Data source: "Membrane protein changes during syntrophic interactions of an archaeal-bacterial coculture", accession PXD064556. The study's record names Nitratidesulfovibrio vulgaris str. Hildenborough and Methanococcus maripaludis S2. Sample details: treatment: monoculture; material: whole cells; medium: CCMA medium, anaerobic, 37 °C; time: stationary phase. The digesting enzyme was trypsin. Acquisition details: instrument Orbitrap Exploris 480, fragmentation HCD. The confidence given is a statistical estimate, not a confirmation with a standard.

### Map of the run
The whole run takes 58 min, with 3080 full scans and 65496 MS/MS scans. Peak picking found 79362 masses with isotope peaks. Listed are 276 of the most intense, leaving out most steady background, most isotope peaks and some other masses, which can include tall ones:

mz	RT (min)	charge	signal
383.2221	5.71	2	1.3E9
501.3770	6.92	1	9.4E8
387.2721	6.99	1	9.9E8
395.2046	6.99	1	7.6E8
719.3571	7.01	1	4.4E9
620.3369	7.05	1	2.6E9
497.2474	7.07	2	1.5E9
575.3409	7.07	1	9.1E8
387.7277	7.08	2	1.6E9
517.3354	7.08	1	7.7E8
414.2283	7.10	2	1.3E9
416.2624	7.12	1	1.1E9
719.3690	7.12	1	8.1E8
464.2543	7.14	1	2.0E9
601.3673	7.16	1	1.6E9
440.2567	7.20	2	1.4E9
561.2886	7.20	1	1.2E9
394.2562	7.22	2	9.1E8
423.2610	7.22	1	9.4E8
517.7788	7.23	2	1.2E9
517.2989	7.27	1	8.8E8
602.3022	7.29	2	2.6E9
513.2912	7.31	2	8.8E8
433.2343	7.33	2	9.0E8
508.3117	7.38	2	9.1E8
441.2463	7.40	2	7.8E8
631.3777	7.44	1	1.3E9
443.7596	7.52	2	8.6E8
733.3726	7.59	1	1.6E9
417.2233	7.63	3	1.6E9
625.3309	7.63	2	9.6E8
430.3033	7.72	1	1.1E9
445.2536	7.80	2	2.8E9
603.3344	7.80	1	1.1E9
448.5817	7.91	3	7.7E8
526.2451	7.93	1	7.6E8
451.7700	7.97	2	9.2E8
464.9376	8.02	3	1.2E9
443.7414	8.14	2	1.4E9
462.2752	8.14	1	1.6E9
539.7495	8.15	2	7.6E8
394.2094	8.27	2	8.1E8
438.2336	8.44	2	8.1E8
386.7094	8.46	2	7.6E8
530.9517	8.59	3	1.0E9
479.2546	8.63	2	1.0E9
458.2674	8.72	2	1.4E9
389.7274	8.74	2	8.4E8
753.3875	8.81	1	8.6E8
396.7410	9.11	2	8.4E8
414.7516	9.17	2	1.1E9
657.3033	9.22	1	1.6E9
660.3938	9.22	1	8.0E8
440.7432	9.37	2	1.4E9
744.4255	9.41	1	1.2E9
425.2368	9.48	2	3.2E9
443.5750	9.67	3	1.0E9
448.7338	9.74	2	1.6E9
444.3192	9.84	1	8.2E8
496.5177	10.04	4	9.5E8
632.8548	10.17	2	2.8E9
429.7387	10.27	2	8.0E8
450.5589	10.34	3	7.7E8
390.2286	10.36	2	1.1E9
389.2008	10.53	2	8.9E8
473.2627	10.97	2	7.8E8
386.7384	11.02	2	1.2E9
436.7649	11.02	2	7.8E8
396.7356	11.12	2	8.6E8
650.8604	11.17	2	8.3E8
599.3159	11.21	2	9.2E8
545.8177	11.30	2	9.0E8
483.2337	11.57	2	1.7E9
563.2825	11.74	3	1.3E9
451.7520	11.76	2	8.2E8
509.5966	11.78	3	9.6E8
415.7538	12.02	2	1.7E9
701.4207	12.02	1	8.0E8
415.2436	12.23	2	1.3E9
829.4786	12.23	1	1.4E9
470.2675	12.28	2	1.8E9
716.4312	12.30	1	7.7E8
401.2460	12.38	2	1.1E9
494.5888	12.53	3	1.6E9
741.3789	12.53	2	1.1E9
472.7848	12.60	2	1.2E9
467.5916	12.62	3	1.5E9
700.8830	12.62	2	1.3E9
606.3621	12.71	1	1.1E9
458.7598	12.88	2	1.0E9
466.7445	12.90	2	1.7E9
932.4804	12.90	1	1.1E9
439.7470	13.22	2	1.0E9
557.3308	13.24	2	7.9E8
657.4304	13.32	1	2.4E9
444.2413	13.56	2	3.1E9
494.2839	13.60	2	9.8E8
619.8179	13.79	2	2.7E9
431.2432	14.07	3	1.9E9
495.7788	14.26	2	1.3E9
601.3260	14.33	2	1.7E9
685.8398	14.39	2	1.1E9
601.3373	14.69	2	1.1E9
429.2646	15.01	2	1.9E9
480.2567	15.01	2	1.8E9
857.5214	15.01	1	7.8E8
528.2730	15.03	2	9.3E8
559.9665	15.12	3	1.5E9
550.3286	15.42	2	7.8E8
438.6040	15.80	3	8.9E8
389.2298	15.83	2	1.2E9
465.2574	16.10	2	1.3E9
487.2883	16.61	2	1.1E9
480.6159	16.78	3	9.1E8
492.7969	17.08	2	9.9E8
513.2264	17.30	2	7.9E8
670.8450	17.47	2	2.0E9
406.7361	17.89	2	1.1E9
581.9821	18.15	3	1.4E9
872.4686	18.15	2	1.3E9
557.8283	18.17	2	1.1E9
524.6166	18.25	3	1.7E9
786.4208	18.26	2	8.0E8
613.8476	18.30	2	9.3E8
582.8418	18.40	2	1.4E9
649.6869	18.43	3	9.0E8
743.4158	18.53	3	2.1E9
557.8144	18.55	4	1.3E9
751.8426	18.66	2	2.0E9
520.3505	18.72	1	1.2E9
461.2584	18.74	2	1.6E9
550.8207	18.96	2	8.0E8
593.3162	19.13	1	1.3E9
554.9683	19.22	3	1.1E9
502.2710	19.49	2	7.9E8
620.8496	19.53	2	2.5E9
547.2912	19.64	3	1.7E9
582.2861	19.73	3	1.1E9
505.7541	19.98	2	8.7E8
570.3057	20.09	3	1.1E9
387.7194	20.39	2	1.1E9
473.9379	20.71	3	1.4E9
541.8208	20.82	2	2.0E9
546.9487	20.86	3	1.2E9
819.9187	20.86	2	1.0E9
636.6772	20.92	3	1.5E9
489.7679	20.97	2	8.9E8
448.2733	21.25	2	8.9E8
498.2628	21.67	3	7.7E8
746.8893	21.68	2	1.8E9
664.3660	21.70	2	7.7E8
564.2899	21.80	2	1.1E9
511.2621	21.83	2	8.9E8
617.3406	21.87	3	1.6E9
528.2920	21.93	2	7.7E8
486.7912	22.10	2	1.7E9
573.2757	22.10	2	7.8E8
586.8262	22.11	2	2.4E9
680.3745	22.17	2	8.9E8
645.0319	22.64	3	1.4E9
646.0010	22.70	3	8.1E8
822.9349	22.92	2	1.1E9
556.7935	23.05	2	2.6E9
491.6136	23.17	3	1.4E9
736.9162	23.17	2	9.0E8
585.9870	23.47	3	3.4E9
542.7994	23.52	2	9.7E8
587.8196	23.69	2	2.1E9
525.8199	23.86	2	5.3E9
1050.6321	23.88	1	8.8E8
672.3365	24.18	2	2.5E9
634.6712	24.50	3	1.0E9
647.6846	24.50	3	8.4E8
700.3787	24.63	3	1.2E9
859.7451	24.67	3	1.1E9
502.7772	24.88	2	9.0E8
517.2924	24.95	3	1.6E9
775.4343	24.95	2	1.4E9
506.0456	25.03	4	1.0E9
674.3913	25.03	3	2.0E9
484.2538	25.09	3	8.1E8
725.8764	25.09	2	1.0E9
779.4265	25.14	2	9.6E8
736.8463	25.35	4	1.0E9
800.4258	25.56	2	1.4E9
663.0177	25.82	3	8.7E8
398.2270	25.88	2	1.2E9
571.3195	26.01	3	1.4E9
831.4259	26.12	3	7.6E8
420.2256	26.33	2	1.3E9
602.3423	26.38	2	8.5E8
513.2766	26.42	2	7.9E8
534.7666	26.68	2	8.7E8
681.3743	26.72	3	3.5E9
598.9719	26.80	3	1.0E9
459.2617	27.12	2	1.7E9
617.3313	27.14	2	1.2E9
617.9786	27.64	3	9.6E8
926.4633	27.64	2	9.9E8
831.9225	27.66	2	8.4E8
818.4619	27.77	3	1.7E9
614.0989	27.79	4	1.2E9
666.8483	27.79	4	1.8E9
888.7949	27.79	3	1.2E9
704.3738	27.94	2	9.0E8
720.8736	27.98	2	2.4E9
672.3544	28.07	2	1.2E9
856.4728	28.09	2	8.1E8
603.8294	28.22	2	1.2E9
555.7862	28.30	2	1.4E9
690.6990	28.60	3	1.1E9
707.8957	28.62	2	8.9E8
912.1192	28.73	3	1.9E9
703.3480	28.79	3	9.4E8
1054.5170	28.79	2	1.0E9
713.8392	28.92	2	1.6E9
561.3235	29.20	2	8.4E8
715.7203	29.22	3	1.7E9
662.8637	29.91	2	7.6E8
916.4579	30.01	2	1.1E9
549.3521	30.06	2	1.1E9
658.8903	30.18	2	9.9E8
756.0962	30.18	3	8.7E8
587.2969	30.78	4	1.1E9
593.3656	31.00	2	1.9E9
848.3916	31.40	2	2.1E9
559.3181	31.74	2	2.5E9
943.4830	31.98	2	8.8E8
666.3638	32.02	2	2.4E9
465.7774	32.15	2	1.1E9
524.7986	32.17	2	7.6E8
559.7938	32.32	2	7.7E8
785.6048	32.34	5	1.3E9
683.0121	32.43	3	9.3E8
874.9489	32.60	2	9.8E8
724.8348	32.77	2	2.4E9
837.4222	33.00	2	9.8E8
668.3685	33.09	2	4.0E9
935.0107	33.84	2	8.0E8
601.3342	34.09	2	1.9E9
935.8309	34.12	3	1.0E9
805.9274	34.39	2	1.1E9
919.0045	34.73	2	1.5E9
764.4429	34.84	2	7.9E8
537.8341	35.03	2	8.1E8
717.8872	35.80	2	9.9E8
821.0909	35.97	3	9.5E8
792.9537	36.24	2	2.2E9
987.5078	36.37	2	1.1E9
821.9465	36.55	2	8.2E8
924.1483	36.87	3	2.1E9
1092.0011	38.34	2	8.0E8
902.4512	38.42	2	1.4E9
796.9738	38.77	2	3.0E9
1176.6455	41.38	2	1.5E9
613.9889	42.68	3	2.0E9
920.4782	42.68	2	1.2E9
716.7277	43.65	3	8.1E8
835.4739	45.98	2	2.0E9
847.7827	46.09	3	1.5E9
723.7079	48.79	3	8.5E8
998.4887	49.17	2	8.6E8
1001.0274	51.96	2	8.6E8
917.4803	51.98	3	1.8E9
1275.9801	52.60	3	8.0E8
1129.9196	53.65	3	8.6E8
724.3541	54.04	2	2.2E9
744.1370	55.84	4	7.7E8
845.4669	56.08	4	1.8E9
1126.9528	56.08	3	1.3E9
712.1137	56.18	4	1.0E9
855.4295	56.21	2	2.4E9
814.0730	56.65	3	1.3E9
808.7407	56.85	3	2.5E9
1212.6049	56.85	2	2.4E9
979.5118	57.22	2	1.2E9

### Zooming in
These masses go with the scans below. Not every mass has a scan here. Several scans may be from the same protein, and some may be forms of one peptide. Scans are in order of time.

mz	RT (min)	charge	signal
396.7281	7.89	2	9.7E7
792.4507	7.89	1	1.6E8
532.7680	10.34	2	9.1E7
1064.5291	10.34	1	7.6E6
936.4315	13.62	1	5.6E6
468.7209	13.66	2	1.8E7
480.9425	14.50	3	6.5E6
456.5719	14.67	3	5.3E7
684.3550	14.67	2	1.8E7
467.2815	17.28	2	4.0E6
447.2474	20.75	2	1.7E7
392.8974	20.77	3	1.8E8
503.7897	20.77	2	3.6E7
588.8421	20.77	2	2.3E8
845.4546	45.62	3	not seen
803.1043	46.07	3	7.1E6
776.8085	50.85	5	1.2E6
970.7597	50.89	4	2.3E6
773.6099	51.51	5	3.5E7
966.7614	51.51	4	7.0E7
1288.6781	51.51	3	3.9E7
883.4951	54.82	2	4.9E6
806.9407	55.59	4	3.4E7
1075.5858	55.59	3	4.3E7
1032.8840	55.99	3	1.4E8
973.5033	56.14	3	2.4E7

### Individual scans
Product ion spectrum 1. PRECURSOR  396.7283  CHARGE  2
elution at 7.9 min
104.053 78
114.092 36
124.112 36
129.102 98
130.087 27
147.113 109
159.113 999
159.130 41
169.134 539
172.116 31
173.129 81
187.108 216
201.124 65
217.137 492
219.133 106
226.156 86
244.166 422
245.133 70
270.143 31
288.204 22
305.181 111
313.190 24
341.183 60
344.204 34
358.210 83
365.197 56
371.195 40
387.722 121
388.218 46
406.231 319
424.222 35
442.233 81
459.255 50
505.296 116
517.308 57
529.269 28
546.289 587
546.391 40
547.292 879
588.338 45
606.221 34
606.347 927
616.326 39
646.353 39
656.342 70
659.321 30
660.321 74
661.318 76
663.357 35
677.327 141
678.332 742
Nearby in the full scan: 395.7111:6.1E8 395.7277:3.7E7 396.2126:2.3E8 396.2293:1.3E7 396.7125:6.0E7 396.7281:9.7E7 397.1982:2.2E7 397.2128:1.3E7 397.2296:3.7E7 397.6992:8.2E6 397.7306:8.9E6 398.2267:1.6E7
Best match: SVTVTSAK (99%)
Explained peaks:
159.11,a2
606.35,y6
406.23,y4
187.11,b2
387.72,precursor-H2O 2+
505.30,y5
305.18,y3
147.11,y1
129.10,y1-H2O
201.12,y2-NH3
388.22,precursor-NH3 2+
588.34,y6-H2O
344.20,y7-H2O 2+
270.14,b3-H2O
130.09,y1-NH3
Likely also present: IMSTNPK [z=2] - y2 244.17, b2 245.13, y3 358.21, y4 459.26, y5 546.29, y6 677.33

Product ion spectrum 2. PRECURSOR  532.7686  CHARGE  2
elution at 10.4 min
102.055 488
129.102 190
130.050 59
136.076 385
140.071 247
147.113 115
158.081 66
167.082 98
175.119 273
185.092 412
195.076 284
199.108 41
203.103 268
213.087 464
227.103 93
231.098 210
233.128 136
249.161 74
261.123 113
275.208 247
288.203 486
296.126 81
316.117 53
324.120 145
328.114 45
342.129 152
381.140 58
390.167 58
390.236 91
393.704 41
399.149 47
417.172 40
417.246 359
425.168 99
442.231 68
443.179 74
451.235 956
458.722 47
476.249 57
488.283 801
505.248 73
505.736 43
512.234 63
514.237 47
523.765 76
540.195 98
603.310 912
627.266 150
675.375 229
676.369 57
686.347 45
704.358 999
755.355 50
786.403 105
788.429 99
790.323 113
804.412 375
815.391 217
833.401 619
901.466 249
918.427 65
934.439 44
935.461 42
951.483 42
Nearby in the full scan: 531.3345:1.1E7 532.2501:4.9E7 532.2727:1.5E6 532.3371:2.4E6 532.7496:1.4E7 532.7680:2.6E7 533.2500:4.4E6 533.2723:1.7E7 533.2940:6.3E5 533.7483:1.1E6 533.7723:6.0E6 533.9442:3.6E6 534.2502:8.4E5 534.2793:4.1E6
Best match: YPEGIDDKK (99%)
Explained peaks:
451.24,y8 2+
102.06,imm. E
136.08,imm. Y
804.41,y7
901.47,y8
275.21,y2
675.38,y6
129.10,y1-H2O
627.27,int. PEGIDD
233.13,a2
147.11,y1
261.12,b2
790.32,b7
786.40,y7-H2O
390.24,y3
523.77,precursor-H2O 2+
442.23,y8-H2O 2+
918.43,b8
512.23,int. PEGID
390.17,b3
393.70,y7-H2O 2+
Likely also present: ETETDAEIR [z=2] - y1 175.12, b2 231.10, y2 288.20, y3 417.25, y4 488.28, y5 603.31, y6 704.36, y7 833.40

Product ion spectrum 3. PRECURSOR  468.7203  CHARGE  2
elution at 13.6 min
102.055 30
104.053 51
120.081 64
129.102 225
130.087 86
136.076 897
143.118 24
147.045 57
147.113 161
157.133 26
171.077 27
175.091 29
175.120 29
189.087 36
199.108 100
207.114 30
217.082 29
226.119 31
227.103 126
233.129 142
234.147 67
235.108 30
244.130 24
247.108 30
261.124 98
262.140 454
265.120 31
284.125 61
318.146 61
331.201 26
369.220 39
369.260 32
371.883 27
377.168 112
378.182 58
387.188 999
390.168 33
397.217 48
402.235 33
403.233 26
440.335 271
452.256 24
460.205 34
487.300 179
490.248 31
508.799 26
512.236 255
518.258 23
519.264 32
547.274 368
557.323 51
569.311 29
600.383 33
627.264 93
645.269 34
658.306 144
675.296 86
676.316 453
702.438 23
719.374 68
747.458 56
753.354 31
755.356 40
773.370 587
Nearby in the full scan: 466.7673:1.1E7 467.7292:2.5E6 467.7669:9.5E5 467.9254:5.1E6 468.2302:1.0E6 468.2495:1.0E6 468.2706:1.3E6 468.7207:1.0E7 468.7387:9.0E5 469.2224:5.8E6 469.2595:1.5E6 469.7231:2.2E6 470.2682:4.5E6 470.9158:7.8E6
Against scan 2, the neutral mass is about 128.10 Da lighter. The peaks in common include scan 2's b2, b3 and y1. Shifted by that mass, divided by the ion's charge: that scan's y3 to 262.14 (y2 here), y6 to 547.27 (y5 here), y7 to 676.32 (y6 here), y8 to 773.37 (y7 here), y8 2+ to 387.19 (y7 2+ here).
Best match: YPEGIDDK (99%)
Explained peaks:
387.19,y7 2+
136.08,imm. Y
773.37,y7
262.14,y2
676.32,y6
547.27,y5
512.24,int. PEGID
129.10,y1-H2O
147.11,y1
658.31,y6-H2O
233.13,a2
227.10,int. PE
377.17,y3
199.11,int. PE-CO
261.12,b2
627.26,int. PEGIDD
675.30,b6
130.09,y1-NH3
284.13,int. PEG
378.18,y7-H2O 2+
755.36,y7-H2O
460.21,precursor-NH3 2+
390.17,b3
490.25,y4
102.06,imm. E
244.13,y2-H2O

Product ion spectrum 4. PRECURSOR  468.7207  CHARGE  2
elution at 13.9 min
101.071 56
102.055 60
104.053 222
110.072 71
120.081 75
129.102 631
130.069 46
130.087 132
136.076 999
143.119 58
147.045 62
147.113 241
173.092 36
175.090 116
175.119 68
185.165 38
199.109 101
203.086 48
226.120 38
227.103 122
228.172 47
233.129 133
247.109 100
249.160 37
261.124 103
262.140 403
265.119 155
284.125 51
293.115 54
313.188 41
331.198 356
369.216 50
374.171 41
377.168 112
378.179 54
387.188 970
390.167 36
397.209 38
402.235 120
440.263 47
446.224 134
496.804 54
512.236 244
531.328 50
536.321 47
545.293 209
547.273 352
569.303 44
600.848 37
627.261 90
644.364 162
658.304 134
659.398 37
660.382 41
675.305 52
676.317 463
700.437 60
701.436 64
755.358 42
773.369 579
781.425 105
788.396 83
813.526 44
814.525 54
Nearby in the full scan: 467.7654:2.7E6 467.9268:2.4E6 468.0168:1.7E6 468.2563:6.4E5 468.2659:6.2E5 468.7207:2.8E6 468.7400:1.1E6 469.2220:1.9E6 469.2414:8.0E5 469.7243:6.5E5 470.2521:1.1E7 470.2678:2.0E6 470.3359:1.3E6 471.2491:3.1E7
Same precursor as scan 3 and at about the same time. Shared peaks include scan 3's b6, y1, y2, y3, y5, y6, y7 and y7 2+.
Best match: YPEGIDDK (99%)
Explained peaks:
136.08,imm. Y
387.19,y7 2+
129.10,y1-H2O
773.37,y7
676.32,y6
262.14,y2
547.27,y5
512.24,int. PEGID
147.11,y1
658.30,y6-H2O
233.13,a2
130.09,y1-NH3
227.10,int. PE
377.17,y3
261.12,b2
199.11,int. PE-CO
627.26,int. PEGIDD
102.06,imm. E
378.18,y7-H2O 2+
675.31,b6
284.13,int. PEG
755.36,y7-H2O
397.21,int. PEGI
390.17,b3

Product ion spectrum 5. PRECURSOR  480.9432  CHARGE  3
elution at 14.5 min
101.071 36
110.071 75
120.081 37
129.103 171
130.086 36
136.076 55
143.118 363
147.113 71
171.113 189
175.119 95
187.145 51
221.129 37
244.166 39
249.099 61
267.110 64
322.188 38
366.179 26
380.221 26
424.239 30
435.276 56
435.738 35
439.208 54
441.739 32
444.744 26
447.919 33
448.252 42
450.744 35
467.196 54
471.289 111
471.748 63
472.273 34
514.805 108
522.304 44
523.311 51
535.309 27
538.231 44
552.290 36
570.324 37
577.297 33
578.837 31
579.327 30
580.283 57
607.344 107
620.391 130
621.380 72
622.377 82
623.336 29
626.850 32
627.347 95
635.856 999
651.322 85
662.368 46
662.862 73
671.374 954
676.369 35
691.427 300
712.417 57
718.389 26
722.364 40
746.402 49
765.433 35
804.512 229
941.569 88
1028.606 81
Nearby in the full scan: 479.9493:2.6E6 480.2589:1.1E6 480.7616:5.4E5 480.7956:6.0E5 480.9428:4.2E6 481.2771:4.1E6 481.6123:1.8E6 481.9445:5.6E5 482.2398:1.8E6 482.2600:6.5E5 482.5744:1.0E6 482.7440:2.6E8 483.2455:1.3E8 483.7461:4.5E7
Best match: VAGGQSHLAGKIFR (99%)
Explained peaks:
635.86,y12 2+
671.37,y13 2+
143.12,a2
691.43,y6
804.51,y7
171.11,b2
620.39,y5
471.29,y8 2+
514.81,y9 2+
607.34,y11 2+
175.12,y1
627.35,y12-NH3 2+
941.57,y8
1028.61,y9
110.07,imm. H
662.86,y13-NH3 2+
435.28,y3
662.37,y13-H2O 2+
448.25,y13 3+ 13C
322.19,y2
570.32,y10-NH3 2+
120.08,imm. F
101.07,imm. Q
447.92,y13 3+
626.85,y12-H2O 2+
578.84,y10 2+
424.24,y12 3+

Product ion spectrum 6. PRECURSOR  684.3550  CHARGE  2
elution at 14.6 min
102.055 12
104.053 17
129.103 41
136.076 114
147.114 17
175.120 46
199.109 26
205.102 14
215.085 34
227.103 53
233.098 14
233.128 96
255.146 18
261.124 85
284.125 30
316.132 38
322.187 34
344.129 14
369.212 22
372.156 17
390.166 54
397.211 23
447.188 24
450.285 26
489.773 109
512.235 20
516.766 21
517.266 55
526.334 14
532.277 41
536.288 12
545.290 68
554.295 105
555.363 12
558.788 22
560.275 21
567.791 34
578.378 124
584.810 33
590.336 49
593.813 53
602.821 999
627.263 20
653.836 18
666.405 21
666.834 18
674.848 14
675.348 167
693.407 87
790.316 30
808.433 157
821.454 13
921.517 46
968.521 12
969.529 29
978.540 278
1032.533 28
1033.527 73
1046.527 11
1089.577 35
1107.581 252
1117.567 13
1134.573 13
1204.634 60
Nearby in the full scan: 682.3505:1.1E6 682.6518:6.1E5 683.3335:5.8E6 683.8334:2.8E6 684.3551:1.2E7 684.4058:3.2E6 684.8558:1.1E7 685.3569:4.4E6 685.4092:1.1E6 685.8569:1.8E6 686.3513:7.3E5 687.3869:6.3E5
Relative to scan 2, this peptide measures about 303.17 Da heavier. Recurring here: that scan's b2 and b3. Shifted by that mass: that scan's y1 to 450.29 (y3 here), y2 to 578.38 (y4 here), y3 to 693.41 (y5 here), y6 to 978.54 (y8 here), y7 to 1107.58 (y9 here).
Best match: YPEGIDDKKFR (99%)
Explained peaks:
602.82,y10 2+
978.54,y8
1107.58,y9
675.35,precursor-H2O 2+
808.43,y6
578.38,y4
136.08,imm. Y
489.77,y8 2+
554.30,y9 2+
233.13,a2
693.41,y5
261.12,b2
545.29,y9-H2O 2+
1204.63,y10
390.17,b3
593.81,y10-H2O 2+
227.10,int. PE
175.12,y1
921.52,y7
532.28,a5
1089.58,y9-H2O
322.19,y2
284.13,int. PEG
450.29,y3
199.11,int. PE-CO
447.19,b4
397.21,int. PEGI
560.28,b5
512.24,int. PEGID
627.26,int. PEGIDD
372.16,b3-H2O
102.06,imm. E
1046.53,b9

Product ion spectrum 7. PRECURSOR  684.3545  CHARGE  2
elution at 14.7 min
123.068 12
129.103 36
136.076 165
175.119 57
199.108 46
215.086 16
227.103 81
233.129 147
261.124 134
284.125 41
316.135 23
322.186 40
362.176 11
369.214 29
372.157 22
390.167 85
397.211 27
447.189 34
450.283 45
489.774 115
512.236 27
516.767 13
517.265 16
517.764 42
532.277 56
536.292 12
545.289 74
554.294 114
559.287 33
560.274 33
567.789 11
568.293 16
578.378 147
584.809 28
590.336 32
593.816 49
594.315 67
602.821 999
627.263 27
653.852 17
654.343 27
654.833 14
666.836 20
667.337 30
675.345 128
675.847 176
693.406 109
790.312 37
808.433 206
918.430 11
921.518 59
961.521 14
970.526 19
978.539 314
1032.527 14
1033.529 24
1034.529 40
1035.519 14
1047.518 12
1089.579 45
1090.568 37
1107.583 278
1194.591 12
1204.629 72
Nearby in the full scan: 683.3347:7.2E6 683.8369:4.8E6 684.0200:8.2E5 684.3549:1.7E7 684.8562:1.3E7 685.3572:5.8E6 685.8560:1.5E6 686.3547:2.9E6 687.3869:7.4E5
The same precursor as scan 6 and at about the same time. Recurring here: that scan's y6, y7, y8, y8 2+, y9, y9 2+, y10 and y10 2+.
Best match: YPEGIDDKKFR (99%)
Explained peaks:
602.82,y10 2+
978.54,y8
1107.58,y9
808.43,y6
675.85,precursor-H2O 2+ 13C
136.08,imm. Y
578.38,y4
233.13,a2
261.12,b2
675.35,precursor-H2O 2+
489.77,y8 2+
554.29,y9 2+
693.41,y5
390.17,b3
227.10,int. PE
545.29,y9-H2O 2+
1204.63,y10
594.32,y10-H2O 2+ 13C
921.52,y7
175.12,y1
532.28,a5
593.82,y10-H2O 2+
199.11,int. PE-CO
1089.58,y9-H2O
450.28,y3
284.13,int. PEG
322.19,y2
447.19,b4
560.27,b5
512.24,int. PEGID
397.21,int. PEGI
627.26,int. PEGIDD
372.16,b3-H2O
961.52,y8-NH3
918.43,b8

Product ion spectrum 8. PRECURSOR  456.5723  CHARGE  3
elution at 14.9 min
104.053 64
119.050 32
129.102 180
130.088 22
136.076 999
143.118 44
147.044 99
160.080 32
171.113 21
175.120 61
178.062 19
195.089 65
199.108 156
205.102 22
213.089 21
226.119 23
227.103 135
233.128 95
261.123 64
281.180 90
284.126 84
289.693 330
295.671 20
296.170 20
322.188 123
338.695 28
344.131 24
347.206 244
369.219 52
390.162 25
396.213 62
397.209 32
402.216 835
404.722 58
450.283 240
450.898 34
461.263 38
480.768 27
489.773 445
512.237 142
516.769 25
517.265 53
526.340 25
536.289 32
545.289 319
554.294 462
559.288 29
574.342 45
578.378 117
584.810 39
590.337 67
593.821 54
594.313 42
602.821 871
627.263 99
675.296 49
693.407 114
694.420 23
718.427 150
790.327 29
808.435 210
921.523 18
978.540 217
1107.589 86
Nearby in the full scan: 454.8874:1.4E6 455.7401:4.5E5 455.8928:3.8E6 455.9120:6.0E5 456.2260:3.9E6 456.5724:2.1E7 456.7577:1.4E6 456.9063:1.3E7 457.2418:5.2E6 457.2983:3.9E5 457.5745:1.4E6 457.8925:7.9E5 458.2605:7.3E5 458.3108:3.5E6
Same neutral mass as scan 6, in a different charge state and at about the same time. Shared peaks include that scan's y5, y6, y7, y8, y8 2+, y9, y9 2+ and y10 2+.
Best match: YPEGIDDKKFR (99%)
Explained peaks:
136.08,imm. Y
602.82,y10 2+
402.22,y10 3+
554.29,y9 2+
489.77,y8 2+
289.69,y4 2+
545.29,y9-H2O 2+
347.21,y5 2+
450.28,y3
978.54,y8
808.44,y6
199.11,int. PE-CO
512.24,int. PEGID
227.10,int. PE
322.19,y2
578.38,y4
693.41,y5
627.26,int. PEGIDD
233.13,a2
281.18,y4-NH3 2+
1107.59,y9
284.13,int. PEG
261.12,b2
175.12,y1
404.72,y6 2+
593.82,y10-H2O 2+
675.30,b6
143.12,int. GI-CO
594.31,y10-NH3 2+
461.26,y7 2+
450.90,precursor-NH3 3+
397.21,int. PEGI
790.33,b7
338.70,y5-NH3 2+
480.77,y8-H2O 2+
390.16,b3
171.11,int. GI
921.52,y7

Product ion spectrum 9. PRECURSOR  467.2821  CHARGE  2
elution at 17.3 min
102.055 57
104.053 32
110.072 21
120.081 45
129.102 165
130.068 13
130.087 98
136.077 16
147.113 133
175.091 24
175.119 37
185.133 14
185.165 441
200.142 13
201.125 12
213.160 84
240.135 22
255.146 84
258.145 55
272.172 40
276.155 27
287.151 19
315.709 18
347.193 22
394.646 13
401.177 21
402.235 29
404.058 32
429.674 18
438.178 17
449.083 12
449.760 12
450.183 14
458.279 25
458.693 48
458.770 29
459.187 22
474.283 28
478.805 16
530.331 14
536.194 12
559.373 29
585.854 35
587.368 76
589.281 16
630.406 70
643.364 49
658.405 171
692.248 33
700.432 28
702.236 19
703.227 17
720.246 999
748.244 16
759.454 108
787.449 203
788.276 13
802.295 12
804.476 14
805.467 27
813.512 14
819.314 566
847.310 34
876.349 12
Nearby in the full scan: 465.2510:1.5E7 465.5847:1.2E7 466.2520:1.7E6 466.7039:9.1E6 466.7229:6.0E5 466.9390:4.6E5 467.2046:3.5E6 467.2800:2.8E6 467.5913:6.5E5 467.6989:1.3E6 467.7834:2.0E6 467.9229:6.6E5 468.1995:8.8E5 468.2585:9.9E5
Best match: FRGLLAEK (98%)
Explained peaks:
787.45,b7
658.41,b6
129.10,y1-H2O
147.11,y1
759.45,a7
130.09,y1-NH3
587.37,b5
630.41,a6
102.06,imm. E
258.15,y2-H2O
120.08,imm. F
458.77,precursor-NH3 2+
559.37,a5
474.28,b4
276.16,y2
458.28,precursor-H2O 2+
347.19,y3
287.15,b2-NH3

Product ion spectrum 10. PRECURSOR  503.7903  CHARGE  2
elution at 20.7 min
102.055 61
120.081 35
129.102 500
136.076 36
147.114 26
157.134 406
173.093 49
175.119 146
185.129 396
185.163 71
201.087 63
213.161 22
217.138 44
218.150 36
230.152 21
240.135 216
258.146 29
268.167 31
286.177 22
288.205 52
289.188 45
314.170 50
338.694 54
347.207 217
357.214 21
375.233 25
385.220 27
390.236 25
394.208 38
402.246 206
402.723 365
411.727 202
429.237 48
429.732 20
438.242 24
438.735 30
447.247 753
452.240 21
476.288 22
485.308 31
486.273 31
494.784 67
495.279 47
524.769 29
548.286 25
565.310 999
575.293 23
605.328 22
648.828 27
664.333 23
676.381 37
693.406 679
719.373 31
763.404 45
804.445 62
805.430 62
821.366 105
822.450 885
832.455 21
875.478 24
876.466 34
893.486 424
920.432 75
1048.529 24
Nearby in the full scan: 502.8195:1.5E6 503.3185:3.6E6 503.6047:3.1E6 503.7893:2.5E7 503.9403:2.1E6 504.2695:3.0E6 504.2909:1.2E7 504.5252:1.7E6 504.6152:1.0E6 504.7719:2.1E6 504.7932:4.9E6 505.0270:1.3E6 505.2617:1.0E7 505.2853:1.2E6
Best match: LAEKYNIR (99%)
Explained peaks:
565.31,y4
822.45,y6
447.25,y7 2+
693.41,y5
893.49,y7
157.13,a2
185.13,b2
402.72,y6-H2O 2+
347.21,y5 2+
240.14,int. EK-H2O
402.25,y3
411.73,y6 2+
175.12,y1
494.78,precursor-H2O 2+
201.09,int. AE
804.45,y6-H2O
805.43,y6-NH3
102.06,imm. E
338.69,y5-NH3 2+
288.21,y2
314.17,b3
173.09,int. AE-CO
495.28,precursor-NH3 2+
676.38,y5-NH3
136.08,imm. Y
876.47,y7-NH3
719.37,b6
438.74,y7-NH3 2+
258.15,int. EK
385.22,y3-NH3
548.29,y4-NH3
438.24,y7-H2O 2+
875.48,y7-H2O
605.33,b5
286.18,a3
832.46,b7
230.15,int. EK-CO

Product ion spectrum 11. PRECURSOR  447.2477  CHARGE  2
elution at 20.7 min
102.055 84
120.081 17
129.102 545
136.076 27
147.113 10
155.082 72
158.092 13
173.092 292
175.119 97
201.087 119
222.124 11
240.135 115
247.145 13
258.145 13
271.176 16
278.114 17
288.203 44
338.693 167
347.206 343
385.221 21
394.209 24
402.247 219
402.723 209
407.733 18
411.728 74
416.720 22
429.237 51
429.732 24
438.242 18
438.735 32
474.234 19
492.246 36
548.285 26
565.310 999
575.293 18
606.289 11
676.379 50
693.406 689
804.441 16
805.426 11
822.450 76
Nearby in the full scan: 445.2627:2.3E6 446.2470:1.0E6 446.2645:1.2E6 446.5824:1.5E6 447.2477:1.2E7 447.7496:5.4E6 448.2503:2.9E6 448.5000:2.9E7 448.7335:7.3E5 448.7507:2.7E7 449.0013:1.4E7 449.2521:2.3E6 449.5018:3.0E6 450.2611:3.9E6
Relative to scan 10, the neutral mass is about 113.09 Da lighter. The two peak together, so the shorter may have broken off the longer in the ion source. Recurring here: that scan's y1, y2, y3, y4, y5, y5 2+, y6 and y6 2+. Shifted by that mass: that scan's b3 to 201.09 (b2 here), b5 to 492.25 (b4 here), b6 to 606.29 (b5 here).
Best match: AEKYNIR (99%)
Explained peaks:
565.31,y4
693.41,y5
347.21,y5 2+
173.09,a2
402.25,y3
402.72,y6-H2O 2+
338.69,y5-NH3 2+
201.09,b2
240.14,int. EK-H2O
175.12,y1
102.06,imm. E
822.45,y6
411.73,y6 2+
676.38,y5-NH3
288.20,y2
492.25,b4
438.74,precursor-NH3 2+
136.08,imm. Y
548.29,y4-NH3
385.22,y3-NH3
474.23,b4-H2O
438.24,precursor-H2O 2+
278.11,int. YN
804.44,y6-H2O
271.18,y2-NH3
158.09,y1-NH3
258.15,int. EK
606.29,b5
805.43,y6-NH3

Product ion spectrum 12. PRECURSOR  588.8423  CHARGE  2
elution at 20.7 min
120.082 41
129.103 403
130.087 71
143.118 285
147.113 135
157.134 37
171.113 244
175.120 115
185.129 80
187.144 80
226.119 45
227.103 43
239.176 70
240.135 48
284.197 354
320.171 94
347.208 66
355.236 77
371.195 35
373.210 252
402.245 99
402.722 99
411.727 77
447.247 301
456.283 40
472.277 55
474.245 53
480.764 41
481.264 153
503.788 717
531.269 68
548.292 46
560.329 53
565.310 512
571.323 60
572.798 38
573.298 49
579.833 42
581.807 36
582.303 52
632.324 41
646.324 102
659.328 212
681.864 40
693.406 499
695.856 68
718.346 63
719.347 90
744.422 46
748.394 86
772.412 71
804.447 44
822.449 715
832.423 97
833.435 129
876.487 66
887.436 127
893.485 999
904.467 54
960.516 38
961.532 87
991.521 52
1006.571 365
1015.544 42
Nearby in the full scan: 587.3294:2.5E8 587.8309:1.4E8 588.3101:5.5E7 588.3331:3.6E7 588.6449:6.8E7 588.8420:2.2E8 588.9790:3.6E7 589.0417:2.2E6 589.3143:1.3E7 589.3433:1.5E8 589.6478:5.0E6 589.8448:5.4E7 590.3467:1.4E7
Compared with scan 10, the neutral mass is about 170.10 Da heavier. The two peak together, so the shorter may have broken off the longer in the ion source. Recurring here: that scan's y3, y4, y5, y5 2+, y6, y6 2+, y7 and y7 2+. Shifted by that mass: scan 10's b2 to 355.24 (b4 here).
Best match: GLLAEKYNIR (99%)
Explained peaks:
893.49,y7
503.79,y8 2+
822.45,y6
565.31,y4
693.41,y5
1006.57,y8
284.20,b3
447.25,y7 2+
143.12,a2
171.11,b2
175.12,y1
402.25,y3
402.72,y6-H2O 2+
185.13,int. LA
355.24,b4
411.73,y6 2+
347.21,y5 2+
560.33,y9 2+
579.83,precursor-H2O 2+
157.13,int. LA-CO
Likely also present: RYPGGQLDKFEVPEK [z=3] - y1 147.11, b2 320.17, y3 373.21, y4 472.28, b4 474.25, b5 531.27, b6 659.33, b7 772.41, y7 876.49, b8 887.44

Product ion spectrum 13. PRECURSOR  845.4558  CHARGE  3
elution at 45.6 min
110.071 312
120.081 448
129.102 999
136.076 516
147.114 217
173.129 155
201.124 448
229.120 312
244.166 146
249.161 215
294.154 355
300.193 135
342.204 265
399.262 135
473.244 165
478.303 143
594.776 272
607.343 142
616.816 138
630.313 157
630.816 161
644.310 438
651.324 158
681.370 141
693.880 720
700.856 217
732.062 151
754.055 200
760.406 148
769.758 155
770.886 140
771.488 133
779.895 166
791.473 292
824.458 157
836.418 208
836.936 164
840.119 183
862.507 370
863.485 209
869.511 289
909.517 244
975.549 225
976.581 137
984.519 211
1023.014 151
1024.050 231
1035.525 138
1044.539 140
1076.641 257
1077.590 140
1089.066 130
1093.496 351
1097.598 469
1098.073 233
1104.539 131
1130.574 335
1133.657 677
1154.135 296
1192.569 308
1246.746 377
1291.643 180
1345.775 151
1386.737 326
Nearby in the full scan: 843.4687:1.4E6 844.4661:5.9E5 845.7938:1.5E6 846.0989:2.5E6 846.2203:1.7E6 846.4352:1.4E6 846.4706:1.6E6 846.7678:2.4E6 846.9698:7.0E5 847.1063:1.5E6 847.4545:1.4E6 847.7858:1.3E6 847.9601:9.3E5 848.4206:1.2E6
Best match: VGHMGSAKEYQVLGTLAAIELAFK via the M+1 peak (90%)
Explained peaks:
129.10,a2
1133.66,y11
136.08,imm. Y
120.08,imm. F
644.31,b12 2+
1246.75,y12
862.51,y8
294.15,b3
110.07,imm. H
791.47,y7
594.78,b11 2+
1076.64,y10
700.86,b13 2+
147.11,y1
836.42,b16 2+
779.90,b15 2+
478.30,y4
607.34,y5
770.89,b15-H2O 2+

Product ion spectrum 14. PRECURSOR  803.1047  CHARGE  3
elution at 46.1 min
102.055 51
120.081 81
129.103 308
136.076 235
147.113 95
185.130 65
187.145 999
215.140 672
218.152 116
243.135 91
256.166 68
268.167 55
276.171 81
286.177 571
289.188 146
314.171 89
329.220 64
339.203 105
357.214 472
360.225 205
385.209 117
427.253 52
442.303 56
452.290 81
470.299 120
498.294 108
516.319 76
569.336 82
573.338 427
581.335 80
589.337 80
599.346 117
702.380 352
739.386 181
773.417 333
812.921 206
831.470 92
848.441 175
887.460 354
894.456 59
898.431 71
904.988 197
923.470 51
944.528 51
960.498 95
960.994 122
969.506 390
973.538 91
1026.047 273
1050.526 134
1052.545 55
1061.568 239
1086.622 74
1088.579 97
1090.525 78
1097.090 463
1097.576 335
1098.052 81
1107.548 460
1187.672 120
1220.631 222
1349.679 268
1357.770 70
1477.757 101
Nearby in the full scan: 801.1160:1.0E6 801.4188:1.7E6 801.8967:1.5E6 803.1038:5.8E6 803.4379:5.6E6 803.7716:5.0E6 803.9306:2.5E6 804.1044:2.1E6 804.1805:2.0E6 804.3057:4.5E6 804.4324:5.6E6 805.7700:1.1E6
Best match: TLAAIELAFKELGYNAEGGVAAAK (99%)
Explained peaks:
187.15,a2
215.14,b2
286.18,b3
357.21,b4
1097.09,y22 2+
1107.55,y12
573.34,y7
969.51,y19 2+
887.46,y10
702.38,y8
773.42,y9
129.10,y1-H2O
1026.05,y20 2+
1349.68,y14
1061.57,y21 2+
136.08,imm. Y
1220.63,y13
812.92,y16 2+
360.23,y4
904.99,y18 2+
739.39,y15 2+
848.44,y17 2+
289.19,y3
1050.53,y11
960.99,y19-NH3 2+
1187.67,b11
470.30,b5
385.21,int. AAIE
599.35,b6
218.15,y2
339.20,b4-H2O
1477.76,y15
1088.58,y22-NH3 2+
147.11,y1
960.50,y19-H2O 2+
243.14,int. IE
314.17,int. AIE
452.29,b5-H2O
120.08,imm. F
276.17,int. FK
581.34,b6-H2O
1090.53,y12-NH3
516.32,y6
1357.77,b13
256.17,int. LAA
185.13,int. LA
329.22,a4
442.30,a5
268.17,b3-H2O
102.06,imm. E

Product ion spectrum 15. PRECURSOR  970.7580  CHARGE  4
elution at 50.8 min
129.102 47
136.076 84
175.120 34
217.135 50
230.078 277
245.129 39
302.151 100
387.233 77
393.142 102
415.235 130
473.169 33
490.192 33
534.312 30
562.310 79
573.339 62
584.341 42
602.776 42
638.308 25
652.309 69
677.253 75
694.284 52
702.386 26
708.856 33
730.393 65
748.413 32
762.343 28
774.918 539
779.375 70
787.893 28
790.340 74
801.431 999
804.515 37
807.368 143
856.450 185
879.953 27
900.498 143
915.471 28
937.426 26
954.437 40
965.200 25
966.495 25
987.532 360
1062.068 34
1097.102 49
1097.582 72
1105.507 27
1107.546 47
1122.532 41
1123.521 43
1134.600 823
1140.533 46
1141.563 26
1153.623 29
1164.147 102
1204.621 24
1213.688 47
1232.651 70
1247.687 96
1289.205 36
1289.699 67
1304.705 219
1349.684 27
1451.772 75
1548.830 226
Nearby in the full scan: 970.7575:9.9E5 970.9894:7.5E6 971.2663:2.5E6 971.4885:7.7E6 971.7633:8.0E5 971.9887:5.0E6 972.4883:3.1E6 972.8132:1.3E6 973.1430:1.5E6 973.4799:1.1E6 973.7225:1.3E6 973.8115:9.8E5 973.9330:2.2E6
Relative to scan 14, this peptide measures about 1472.71 Da heavier. Shared peaks include scan 14's y7, y8, y12, y14 and y22 2+.
Best match: VGHM[Oxidation]GSAKEYQVLGTLAAIELAFKELGYNAEGGVAAAK (90%)
Explained peaks:
1548.83,y30 2+
136.08,imm. Y
1232.65,y25 2+
779.38,b15-NH3 2+
652.31,b12 2+
1289.70,y26 2+ 13C
730.39,y15-H2O 2+
573.34,y7
1097.10,y22 2+
1107.55,y12
129.10,a2
602.78,b11 2+
1289.21,y26 2+
708.86,b13 2+
1153.62,y23 2+
787.89,b15 2+
915.47,b18 2+
879.95,b17 2+
1349.68,y14
702.39,y8
966.50,precursor-NH3 4+
Likely also present: DNYPFGIFSVPMGEIVR [z=2] - y1 175.12, b2 230.08, b3 393.14, b6 694.28, y7 801.43, b7 807.37, y8 900.50, b8 954.44, y9 987.53, y10 1134.60, y11 1247.69, y12 1304.71, y13 1451.77

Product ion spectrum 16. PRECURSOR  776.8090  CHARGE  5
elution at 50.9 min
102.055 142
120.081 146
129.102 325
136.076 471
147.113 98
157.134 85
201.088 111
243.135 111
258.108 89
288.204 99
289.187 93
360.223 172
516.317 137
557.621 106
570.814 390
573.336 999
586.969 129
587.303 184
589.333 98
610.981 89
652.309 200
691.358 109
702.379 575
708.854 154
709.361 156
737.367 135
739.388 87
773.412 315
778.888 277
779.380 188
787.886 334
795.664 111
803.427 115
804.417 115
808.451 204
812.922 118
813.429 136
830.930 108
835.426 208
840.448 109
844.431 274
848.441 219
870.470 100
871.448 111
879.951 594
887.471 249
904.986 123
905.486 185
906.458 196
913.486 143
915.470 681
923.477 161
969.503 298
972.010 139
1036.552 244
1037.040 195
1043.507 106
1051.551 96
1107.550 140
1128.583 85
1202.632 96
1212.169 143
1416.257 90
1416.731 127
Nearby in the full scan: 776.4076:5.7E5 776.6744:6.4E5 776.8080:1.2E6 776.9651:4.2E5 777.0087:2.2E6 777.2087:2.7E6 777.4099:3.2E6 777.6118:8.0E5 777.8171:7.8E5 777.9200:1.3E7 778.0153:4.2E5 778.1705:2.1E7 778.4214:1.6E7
Same neutral mass as scan 15, at another charge and at about the same time. Shared peaks include that scan's b12 2+, b13 2+, b15 2+, b17 2+, b18 2+, y7, y8 and y12.
Best match: VGHM[Oxidation]GSAKEYQVLGTLAAIELAFKELGYNAEGGVAAAK (99%)
Explained peaks:
573.34,y7
915.47,b18 2+
879.95,b17 2+
702.38,y8
136.08,imm. Y
787.89,b15 2+
129.10,a2
773.41,y9
969.50,y19 2+
778.89,b15-H2O 2+
844.43,b16 2+
887.47,y10
1036.55,b29 3+
848.44,y17 2+
835.43,b16-H2O 2+
652.31,b12 2+
906.46,b18-H2O 2+
779.38,b15-NH3 2+
905.49,y18 2+ 13C
587.30,b17 3+ 13C
360.22,y4
709.36,b13 2+ 13C
708.85,b13 2+
120.08,imm. F
102.06,imm. E
1107.55,y12
972.01,b19 2+
516.32,y6
813.43,y16 2+ 13C
737.37,b14 2+
586.97,b17 3+
904.99,y18 2+
812.92,y16 2+
804.42,y16-NH3 2+
201.09,int. AE
871.45,b17-NH3 2+
243.14,int. IE
691.36,b20 3+
147.11,y1
1202.63,y13-H2O
289.19,y3
258.11,int. AEG
739.39,y15 2+
1128.58,b22 2+

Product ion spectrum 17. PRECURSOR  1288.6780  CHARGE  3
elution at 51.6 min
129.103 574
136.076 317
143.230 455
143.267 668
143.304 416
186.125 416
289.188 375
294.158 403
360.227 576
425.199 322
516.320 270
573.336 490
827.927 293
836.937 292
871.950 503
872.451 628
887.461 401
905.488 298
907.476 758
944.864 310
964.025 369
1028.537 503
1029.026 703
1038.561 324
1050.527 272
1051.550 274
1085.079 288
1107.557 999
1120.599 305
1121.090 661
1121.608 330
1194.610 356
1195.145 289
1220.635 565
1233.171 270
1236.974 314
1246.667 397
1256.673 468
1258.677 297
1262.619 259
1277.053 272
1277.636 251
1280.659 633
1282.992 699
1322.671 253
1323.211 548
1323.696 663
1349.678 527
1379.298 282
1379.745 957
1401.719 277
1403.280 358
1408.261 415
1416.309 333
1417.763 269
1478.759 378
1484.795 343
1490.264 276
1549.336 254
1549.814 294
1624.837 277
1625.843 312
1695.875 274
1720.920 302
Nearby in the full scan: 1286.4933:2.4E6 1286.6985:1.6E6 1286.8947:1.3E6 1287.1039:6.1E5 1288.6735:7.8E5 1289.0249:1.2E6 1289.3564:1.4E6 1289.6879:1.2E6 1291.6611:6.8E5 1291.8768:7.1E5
Compared with scan 15, the neutral mass is about 15.99 Da lighter. The peaks in common include that scan's y7, y12 and y14. Shifted by that mass, divided by the ion's charge: that scan's b17 2+ to 871.95, b18 2+ to 907.48.
Best match: VGHMGSAKEYQVLGTLAAIELAFKELGYNAEGGVAAAK (90%)
Explained peaks:
1107.56,y12
907.48,b18 2+
1282.99,precursor-NH3 3+
872.45,b17 2+ 13C
360.23,y4
129.10,a2
1220.64,y13
1349.68,y14
871.95,b17 2+
1028.54,b20 2+
573.34,y7
294.16,b3
887.46,y10
289.19,y3
964.03,b19 2+
425.20,b4
136.08,imm. Y
1625.84,y16 13C
1120.60,b22 2+
827.93,b16-NH3 2+
1195.15,y24-H2O 2+
1085.08,b21 2+
1624.84,y16
1695.88,y17
1050.53,y11
516.32,y6

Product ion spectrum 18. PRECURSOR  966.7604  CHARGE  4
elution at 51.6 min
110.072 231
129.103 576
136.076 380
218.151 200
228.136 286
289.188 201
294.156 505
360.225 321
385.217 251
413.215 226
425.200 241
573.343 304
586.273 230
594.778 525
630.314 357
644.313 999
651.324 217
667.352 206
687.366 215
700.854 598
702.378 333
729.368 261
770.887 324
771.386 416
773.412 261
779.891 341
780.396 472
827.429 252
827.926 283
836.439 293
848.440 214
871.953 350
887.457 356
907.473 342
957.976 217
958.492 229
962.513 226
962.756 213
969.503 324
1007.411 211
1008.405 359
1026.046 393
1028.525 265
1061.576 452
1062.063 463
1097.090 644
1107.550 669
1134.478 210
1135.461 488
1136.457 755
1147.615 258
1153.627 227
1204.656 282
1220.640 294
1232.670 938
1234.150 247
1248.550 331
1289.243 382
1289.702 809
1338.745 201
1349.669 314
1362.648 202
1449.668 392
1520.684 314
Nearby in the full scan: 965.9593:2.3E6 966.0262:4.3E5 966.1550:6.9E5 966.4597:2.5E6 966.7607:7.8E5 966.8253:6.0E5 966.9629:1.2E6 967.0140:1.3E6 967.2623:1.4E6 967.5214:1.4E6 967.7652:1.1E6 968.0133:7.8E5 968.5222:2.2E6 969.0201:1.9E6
The same neutral mass as scan 17, in a different charge state and at about the same time. Recurring here: that scan's b20 2+, y3, y4, y7, y10, y12, y13 and y14.
Best match: VGHMGSAKEYQVLGTLAAIELAFKELGYNAEGGVAAAK (99%)
Explained peaks:
644.31,b12 2+
1232.67,y25 2+
1107.55,y12
1097.09,y22 2+
700.85,b13 2+
129.10,a2
594.78,b11 2+
294.16,b3
780.40,b15 2+ 13C
1061.58,y21 2+
771.39,b15-NH3 2+
1026.05,y20 2+
136.08,imm. Y
887.46,y10
871.95,b17 2+
907.47,b18 2+
779.89,b15 2+
702.38,y8
969.50,y19 2+
770.89,b15-H2O 2+
360.23,y4
1349.67,y14
573.34,y7
1220.64,y13
836.44,b16 2+
228.14,int. QV
827.93,b16-NH3 2+
1028.53,b20 2+
729.37,b14 2+
773.41,y9
827.43,b16-H2O 2+
425.20,b4
110.07,imm. H
586.27,b11-NH3 2+
1153.63,y23 2+
962.51,precursor-NH3 4+
848.44,y17 2+
962.76,precursor-NH3 4+ 13C
1338.75,y27 2+
289.19,y3
218.15,y2

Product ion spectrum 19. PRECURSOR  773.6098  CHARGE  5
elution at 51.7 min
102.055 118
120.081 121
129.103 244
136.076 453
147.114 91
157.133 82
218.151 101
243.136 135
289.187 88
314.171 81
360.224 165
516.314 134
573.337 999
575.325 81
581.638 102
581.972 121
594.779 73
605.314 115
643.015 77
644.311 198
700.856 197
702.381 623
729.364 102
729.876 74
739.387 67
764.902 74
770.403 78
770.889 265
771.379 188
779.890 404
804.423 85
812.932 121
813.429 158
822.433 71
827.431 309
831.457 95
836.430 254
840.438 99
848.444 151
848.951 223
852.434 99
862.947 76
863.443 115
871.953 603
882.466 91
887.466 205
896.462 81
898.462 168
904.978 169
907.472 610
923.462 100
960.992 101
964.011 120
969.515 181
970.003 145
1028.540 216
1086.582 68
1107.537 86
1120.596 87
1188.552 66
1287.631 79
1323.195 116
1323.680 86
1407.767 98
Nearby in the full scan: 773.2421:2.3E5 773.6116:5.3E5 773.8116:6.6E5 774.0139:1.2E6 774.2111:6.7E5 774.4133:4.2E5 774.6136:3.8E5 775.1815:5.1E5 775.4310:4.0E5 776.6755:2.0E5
Same neutral mass as scan 18, at another charge and at about the same time. Recurring here: scan 18's y3, y4, y7, y8, y10, y12, y17 2+ and y19 2+.
Best match: VGHMGSAKEYQVLGTLAAIELAFKELGYNAEGGVAAAK (99%)
Explained peaks:
573.34,y7
702.38,y8
907.47,b18 2+
871.95,b17 2+
136.08,imm. Y
779.89,b15 2+
827.43,b16-H2O 2+
770.89,b15-H2O 2+
836.43,b16 2+
129.10,a2
848.95,y17 2+ 13C
1028.54,b20 2+
887.47,y10
644.31,b12 2+
700.86,b13 2+
771.38,b15-NH3 2+
969.52,y19 2+
904.98,y18 2+
898.46,b18-H2O 2+
360.22,y4
813.43,y16 2+ 13C
848.44,y17 2+
243.14,int. IE
516.31,y6
120.08,imm. F
812.93,y16 2+
581.97,b17 3+ 13C
964.01,b19 2+
102.06,imm. E
863.44,b17-NH3 2+
605.31,b18 3+
729.36,b14 2+
581.64,b17 3+
218.15,y2
960.99,y19-NH3 2+
1407.77,b27 2+
147.11,y1
289.19,y3
1120.60,b22 2+
1107.54,y12
314.17,int. AIE
896.46,y18-NH3 2+
1287.63,b12
643.02,b19 3+
862.95,b17-H2O 2+
594.78,b11 2+
739.39,y15 2+
1188.55,b11

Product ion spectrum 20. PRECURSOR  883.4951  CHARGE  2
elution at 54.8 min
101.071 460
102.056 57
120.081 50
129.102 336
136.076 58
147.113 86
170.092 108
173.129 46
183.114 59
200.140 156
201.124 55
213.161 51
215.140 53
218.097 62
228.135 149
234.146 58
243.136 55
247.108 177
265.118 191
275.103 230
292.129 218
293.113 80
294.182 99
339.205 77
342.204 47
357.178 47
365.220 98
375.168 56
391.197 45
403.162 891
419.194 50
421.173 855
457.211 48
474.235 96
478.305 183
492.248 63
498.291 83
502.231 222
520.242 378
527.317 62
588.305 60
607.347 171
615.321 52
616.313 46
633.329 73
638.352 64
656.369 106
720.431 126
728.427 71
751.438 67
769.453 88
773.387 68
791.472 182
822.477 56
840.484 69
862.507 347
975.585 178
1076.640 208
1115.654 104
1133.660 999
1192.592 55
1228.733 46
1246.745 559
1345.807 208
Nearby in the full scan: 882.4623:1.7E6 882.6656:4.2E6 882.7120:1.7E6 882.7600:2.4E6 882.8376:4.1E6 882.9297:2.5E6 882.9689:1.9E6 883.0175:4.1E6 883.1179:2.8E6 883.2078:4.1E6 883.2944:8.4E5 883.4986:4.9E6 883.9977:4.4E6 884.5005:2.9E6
Best match: EYQVLGTLAAIELAFK (99%)
Explained peaks:
1133.66,y11
403.16,b3-H2O
421.17,b3
1246.75,y12
101.07,imm. Q
520.24,b4
862.51,y8
129.10,y1-H2O
275.10,b2-H2O
502.23,b4-H2O
292.13,int. YQ
1345.81,y13
1076.64,y10
265.12,a2
478.31,y4
791.47,y7
975.59,y9
607.35,y5
200.14,int. QV-CO
228.14,int. QV
720.43,y6
1115.65,y11-H2O
294.18,y2
365.22,y3
147.11,y1
293.11,b2
633.33,b5
773.39,b7-H2O
492.25,a4
136.08,imm. Y
102.06,a1
243.14,int. IE
215.14,int. TL
615.32,b5-H2O
213.16,int. VL
120.08,imm. F
1228.73,y12-H2O
391.20,int. YQV

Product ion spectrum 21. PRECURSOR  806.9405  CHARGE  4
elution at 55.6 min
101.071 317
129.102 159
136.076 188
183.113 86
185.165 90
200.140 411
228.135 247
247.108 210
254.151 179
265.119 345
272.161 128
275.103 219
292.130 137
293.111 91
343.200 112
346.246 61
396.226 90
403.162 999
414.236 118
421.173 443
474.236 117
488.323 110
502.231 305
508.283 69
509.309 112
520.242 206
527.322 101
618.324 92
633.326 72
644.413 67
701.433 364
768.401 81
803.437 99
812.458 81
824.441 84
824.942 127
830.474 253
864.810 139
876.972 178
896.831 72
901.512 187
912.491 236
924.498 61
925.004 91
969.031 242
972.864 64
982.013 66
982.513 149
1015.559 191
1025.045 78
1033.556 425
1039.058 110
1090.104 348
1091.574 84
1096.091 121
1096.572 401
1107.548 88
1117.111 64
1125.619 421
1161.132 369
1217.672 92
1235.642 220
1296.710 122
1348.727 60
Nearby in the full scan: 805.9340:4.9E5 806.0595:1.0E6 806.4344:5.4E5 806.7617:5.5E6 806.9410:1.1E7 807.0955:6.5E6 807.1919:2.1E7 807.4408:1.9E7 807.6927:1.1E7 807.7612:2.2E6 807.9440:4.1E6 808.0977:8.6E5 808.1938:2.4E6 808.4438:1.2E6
Relative to scan 20, this peptide measures about 1458.76 Da heavier. The peaks in common include that scan's b2, b3, b4 and b5.
Best match: EYQVLGTLAAIELAFKELGYNAEGGVAAAKK (99%)
Explained peaks:
403.16,b3-H2O
421.17,b3
1033.56,y20 2+
1125.62,y22 2+
200.14,int. AK
1161.13,y23 2+
701.43,y8
1090.10,y21 2+
265.12,a2
101.07,imm. Q
502.23,b4-H2O
830.47,y9
228.14,int. QV
969.03,y19 2+
912.49,y18 2+
1235.64,y13
275.10,b2-H2O
520.24,b4
1015.56,y11
136.08,imm. Y
901.51,y10
254.15,int. LGT-H2O
876.97,y17 2+
129.10,y1-H2O
864.81,y26 3+
292.13,int. YQ
272.16,int. LGT
1296.71,y26 2+
343.20,int. GTLA
488.32,y5
803.44,y16 2+
618.32,y13 2+
1217.67,y24 2+
293.11,b2
812.46,y9-H2O
1025.05,y20-NH3 2+
633.33,b5
508.28,y11 2+
644.41,y7
1117.11,y22-NH3 2+
346.25,y3
1348.73,y14

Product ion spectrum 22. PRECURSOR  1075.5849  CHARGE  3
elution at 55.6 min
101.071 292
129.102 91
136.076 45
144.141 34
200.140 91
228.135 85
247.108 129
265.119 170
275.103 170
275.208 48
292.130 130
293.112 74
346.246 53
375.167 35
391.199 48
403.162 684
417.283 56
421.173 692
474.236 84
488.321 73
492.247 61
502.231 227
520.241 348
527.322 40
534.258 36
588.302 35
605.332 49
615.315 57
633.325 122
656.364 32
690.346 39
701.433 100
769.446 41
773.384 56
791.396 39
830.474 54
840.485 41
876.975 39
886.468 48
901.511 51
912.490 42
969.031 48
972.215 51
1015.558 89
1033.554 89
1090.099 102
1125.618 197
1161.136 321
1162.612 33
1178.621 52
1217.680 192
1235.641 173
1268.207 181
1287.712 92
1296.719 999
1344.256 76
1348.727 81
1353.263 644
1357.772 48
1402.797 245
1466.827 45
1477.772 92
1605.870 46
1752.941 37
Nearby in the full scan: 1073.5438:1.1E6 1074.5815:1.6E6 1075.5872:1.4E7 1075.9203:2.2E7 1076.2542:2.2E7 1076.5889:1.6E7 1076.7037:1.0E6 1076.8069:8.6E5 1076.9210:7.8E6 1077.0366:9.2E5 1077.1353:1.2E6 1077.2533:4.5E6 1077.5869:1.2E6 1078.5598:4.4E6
Same neutral mass as scan 21, in a different charge state and at about the same time. The peaks in common include scan 21's y18 2+, y19 2+, y20 2+, y21 2+, y22 2+, y23 2+, y24 2+ and y26 2+.
Best match: EYQVLGTLAAIELAFKELGYNAEGGVAAAKK (99%)
Explained peaks:
1296.72,y26 2+
421.17,b3
403.16,b3-H2O
1353.26,y27 2+
520.24,b4
1161.14,y23 2+
101.07,imm. Q
1402.80,y28 2+
502.23,b4-H2O
1125.62,y22 2+
1217.68,y24 2+
1268.21,y25 2+
1235.64,y13
265.12,a2
275.10,b2-H2O
292.13,int. YQ
633.33,b5
1090.10,y21 2+
701.43,y8
1287.71,y26-H2O 2+
1477.77,y15
129.10,y1-H2O
200.14,int. AK
1033.55,y20 2+
1015.56,y11
228.14,int. QV
1348.73,y14
1344.26,y27-H2O 2+
293.11,b2
488.32,y5
492.25,a4
615.32,b5-H2O
773.38,b7-H2O
417.28,y4
830.47,y9
346.25,y3
1178.62,y12
901.51,y10
605.33,a5
391.20,int. YQV
969.03,y19 2+
886.47,b8-H2O
275.21,y2
1605.87,y16
136.08,imm. Y
1466.83,y29 2+
912.49,y18 2+
791.40,b7
876.98,y17 2+
690.35,b6
1752.94,y17
1162.61,b21 2+

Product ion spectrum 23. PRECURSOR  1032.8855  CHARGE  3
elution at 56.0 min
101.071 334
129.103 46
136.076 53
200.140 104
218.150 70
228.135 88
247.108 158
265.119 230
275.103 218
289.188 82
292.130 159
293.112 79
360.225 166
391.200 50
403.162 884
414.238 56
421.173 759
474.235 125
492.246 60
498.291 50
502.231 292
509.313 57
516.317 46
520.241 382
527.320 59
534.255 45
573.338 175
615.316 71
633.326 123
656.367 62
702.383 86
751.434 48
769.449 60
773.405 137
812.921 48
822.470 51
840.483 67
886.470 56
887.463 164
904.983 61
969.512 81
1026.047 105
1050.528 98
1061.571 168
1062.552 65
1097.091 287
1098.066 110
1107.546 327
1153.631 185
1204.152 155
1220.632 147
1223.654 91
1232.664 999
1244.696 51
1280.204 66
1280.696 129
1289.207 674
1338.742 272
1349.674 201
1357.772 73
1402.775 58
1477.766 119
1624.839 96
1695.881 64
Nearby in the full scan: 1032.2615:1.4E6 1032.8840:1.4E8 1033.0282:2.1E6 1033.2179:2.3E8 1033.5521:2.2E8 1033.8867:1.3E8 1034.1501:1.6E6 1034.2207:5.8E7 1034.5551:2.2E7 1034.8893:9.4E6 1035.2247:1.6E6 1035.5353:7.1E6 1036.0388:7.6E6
Against scan 22, this peptide measures about 128.10 Da lighter. Recurring here: that scan's b2, b3, b4 and b5. Shifted by that mass: that scan's y3 to 218.15 (y2 here), y4 to 289.19 (y3 here), y5 to 360.23 (y4 here), y8 to 573.34 (y7 here), y9 to 702.38 (y8 here).
Best match: EYQVLGTLAAIELAFKELGYNAEGGVAAAK (99%)
Explained peaks:
1232.66,y25 2+
403.16,b3-H2O
421.17,b3
1289.21,y26 2+
520.24,b4
101.07,imm. Q
1107.55,y12
502.23,b4-H2O
1097.09,y22 2+
1338.74,y27 2+
265.12,a2
275.10,b2-H2O
1349.67,y14
1153.63,y23 2+
573.34,y7
1061.57,y21 2+
360.23,y4
887.46,y10
292.13,int. YQ
1204.15,y24 2+
1220.63,y13
1280.70,y26-NH3 2+
633.33,b5
1477.77,y15
1026.05,y20 2+
200.14,y2-H2O
1050.53,y11
1624.84,y16
1223.65,y25-H2O 2+
228.14,int. QV
702.38,y8
289.19,y3
969.51,y19 2+
293.11,b2
615.32,b5-H2O
218.15,y2
1280.20,y26-H2O 2+
1695.88,y17
904.98,y18 2+
492.25,a4
1402.78,y28 2+
886.47,b8-H2O
136.08,imm. Y
391.20,int. YQV
812.92,y16 2+
129.10,y1-H2O
516.32,y6

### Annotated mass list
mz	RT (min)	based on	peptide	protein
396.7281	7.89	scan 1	SVTVTSAK	aspC
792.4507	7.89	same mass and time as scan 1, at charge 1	SVTVTSAK	aspC
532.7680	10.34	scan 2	YPEGIDDKK	aspC
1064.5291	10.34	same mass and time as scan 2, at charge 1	YPEGIDDKK	aspC
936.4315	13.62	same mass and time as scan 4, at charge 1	YPEGIDDK	aspC
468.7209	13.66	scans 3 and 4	YPEGIDDK	aspC
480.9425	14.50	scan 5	VAGGQSHLAGKIFR	aspC
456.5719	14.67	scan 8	YPEGIDDKKFR	aspC
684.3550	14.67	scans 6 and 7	YPEGIDDKKFR	aspC
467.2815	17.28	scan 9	FRGLLAEK	aspC
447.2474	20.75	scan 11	AEKYNIR	aspC
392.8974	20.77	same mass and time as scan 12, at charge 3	GLLAEKYNIR	aspC
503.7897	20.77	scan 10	LAEKYNIR	aspC
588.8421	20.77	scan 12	GLLAEKYNIR	aspC
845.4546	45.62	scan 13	VGHMGSAKEYQVLGTLAAIELAFK via the M+1 peak	aspC
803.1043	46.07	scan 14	TLAAIELAFKELGYNAEGGVAAAK	aspC
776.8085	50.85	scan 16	VGHM[Oxidation]GSAKEYQVLGTLAAIELAFKELGYNAEGGVAAAK	aspC
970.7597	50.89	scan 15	VGHM[Oxidation]GSAKEYQVLGTLAAIELAFKELGYNAEGGVAAAK	aspC
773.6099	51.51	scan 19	VGHMGSAKEYQVLGTLAAIELAFKELGYNAEGGVAAAK	aspC
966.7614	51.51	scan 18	VGHMGSAKEYQVLGTLAAIELAFKELGYNAEGGVAAAK	aspC
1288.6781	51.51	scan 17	VGHMGSAKEYQVLGTLAAIELAFKELGYNAEGGVAAAK	aspC
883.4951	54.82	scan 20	EYQVLGTLAAIELAFK	aspC
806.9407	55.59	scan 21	EYQVLGTLAAIELAFKELGYNAEGGVAAAKK	aspC
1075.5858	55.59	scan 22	EYQVLGTLAAIELAFKELGYNAEGGVAAAKK	aspC
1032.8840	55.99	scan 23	EYQVLGTLAAIELAFKELGYNAEGGVAAAK	aspC
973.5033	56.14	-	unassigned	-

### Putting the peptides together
- Scans 1, 2, 3, 4, 5, 6, 7, 8, 9, 10, 11, 12, 13, 14, 15, 16, 17, 18, 19, 20, 21, 22 and 23: 15 peptides of Aspartate aminotransferase (aspC, Q6M080). These scans cover residues 297-378 of its 382 residues.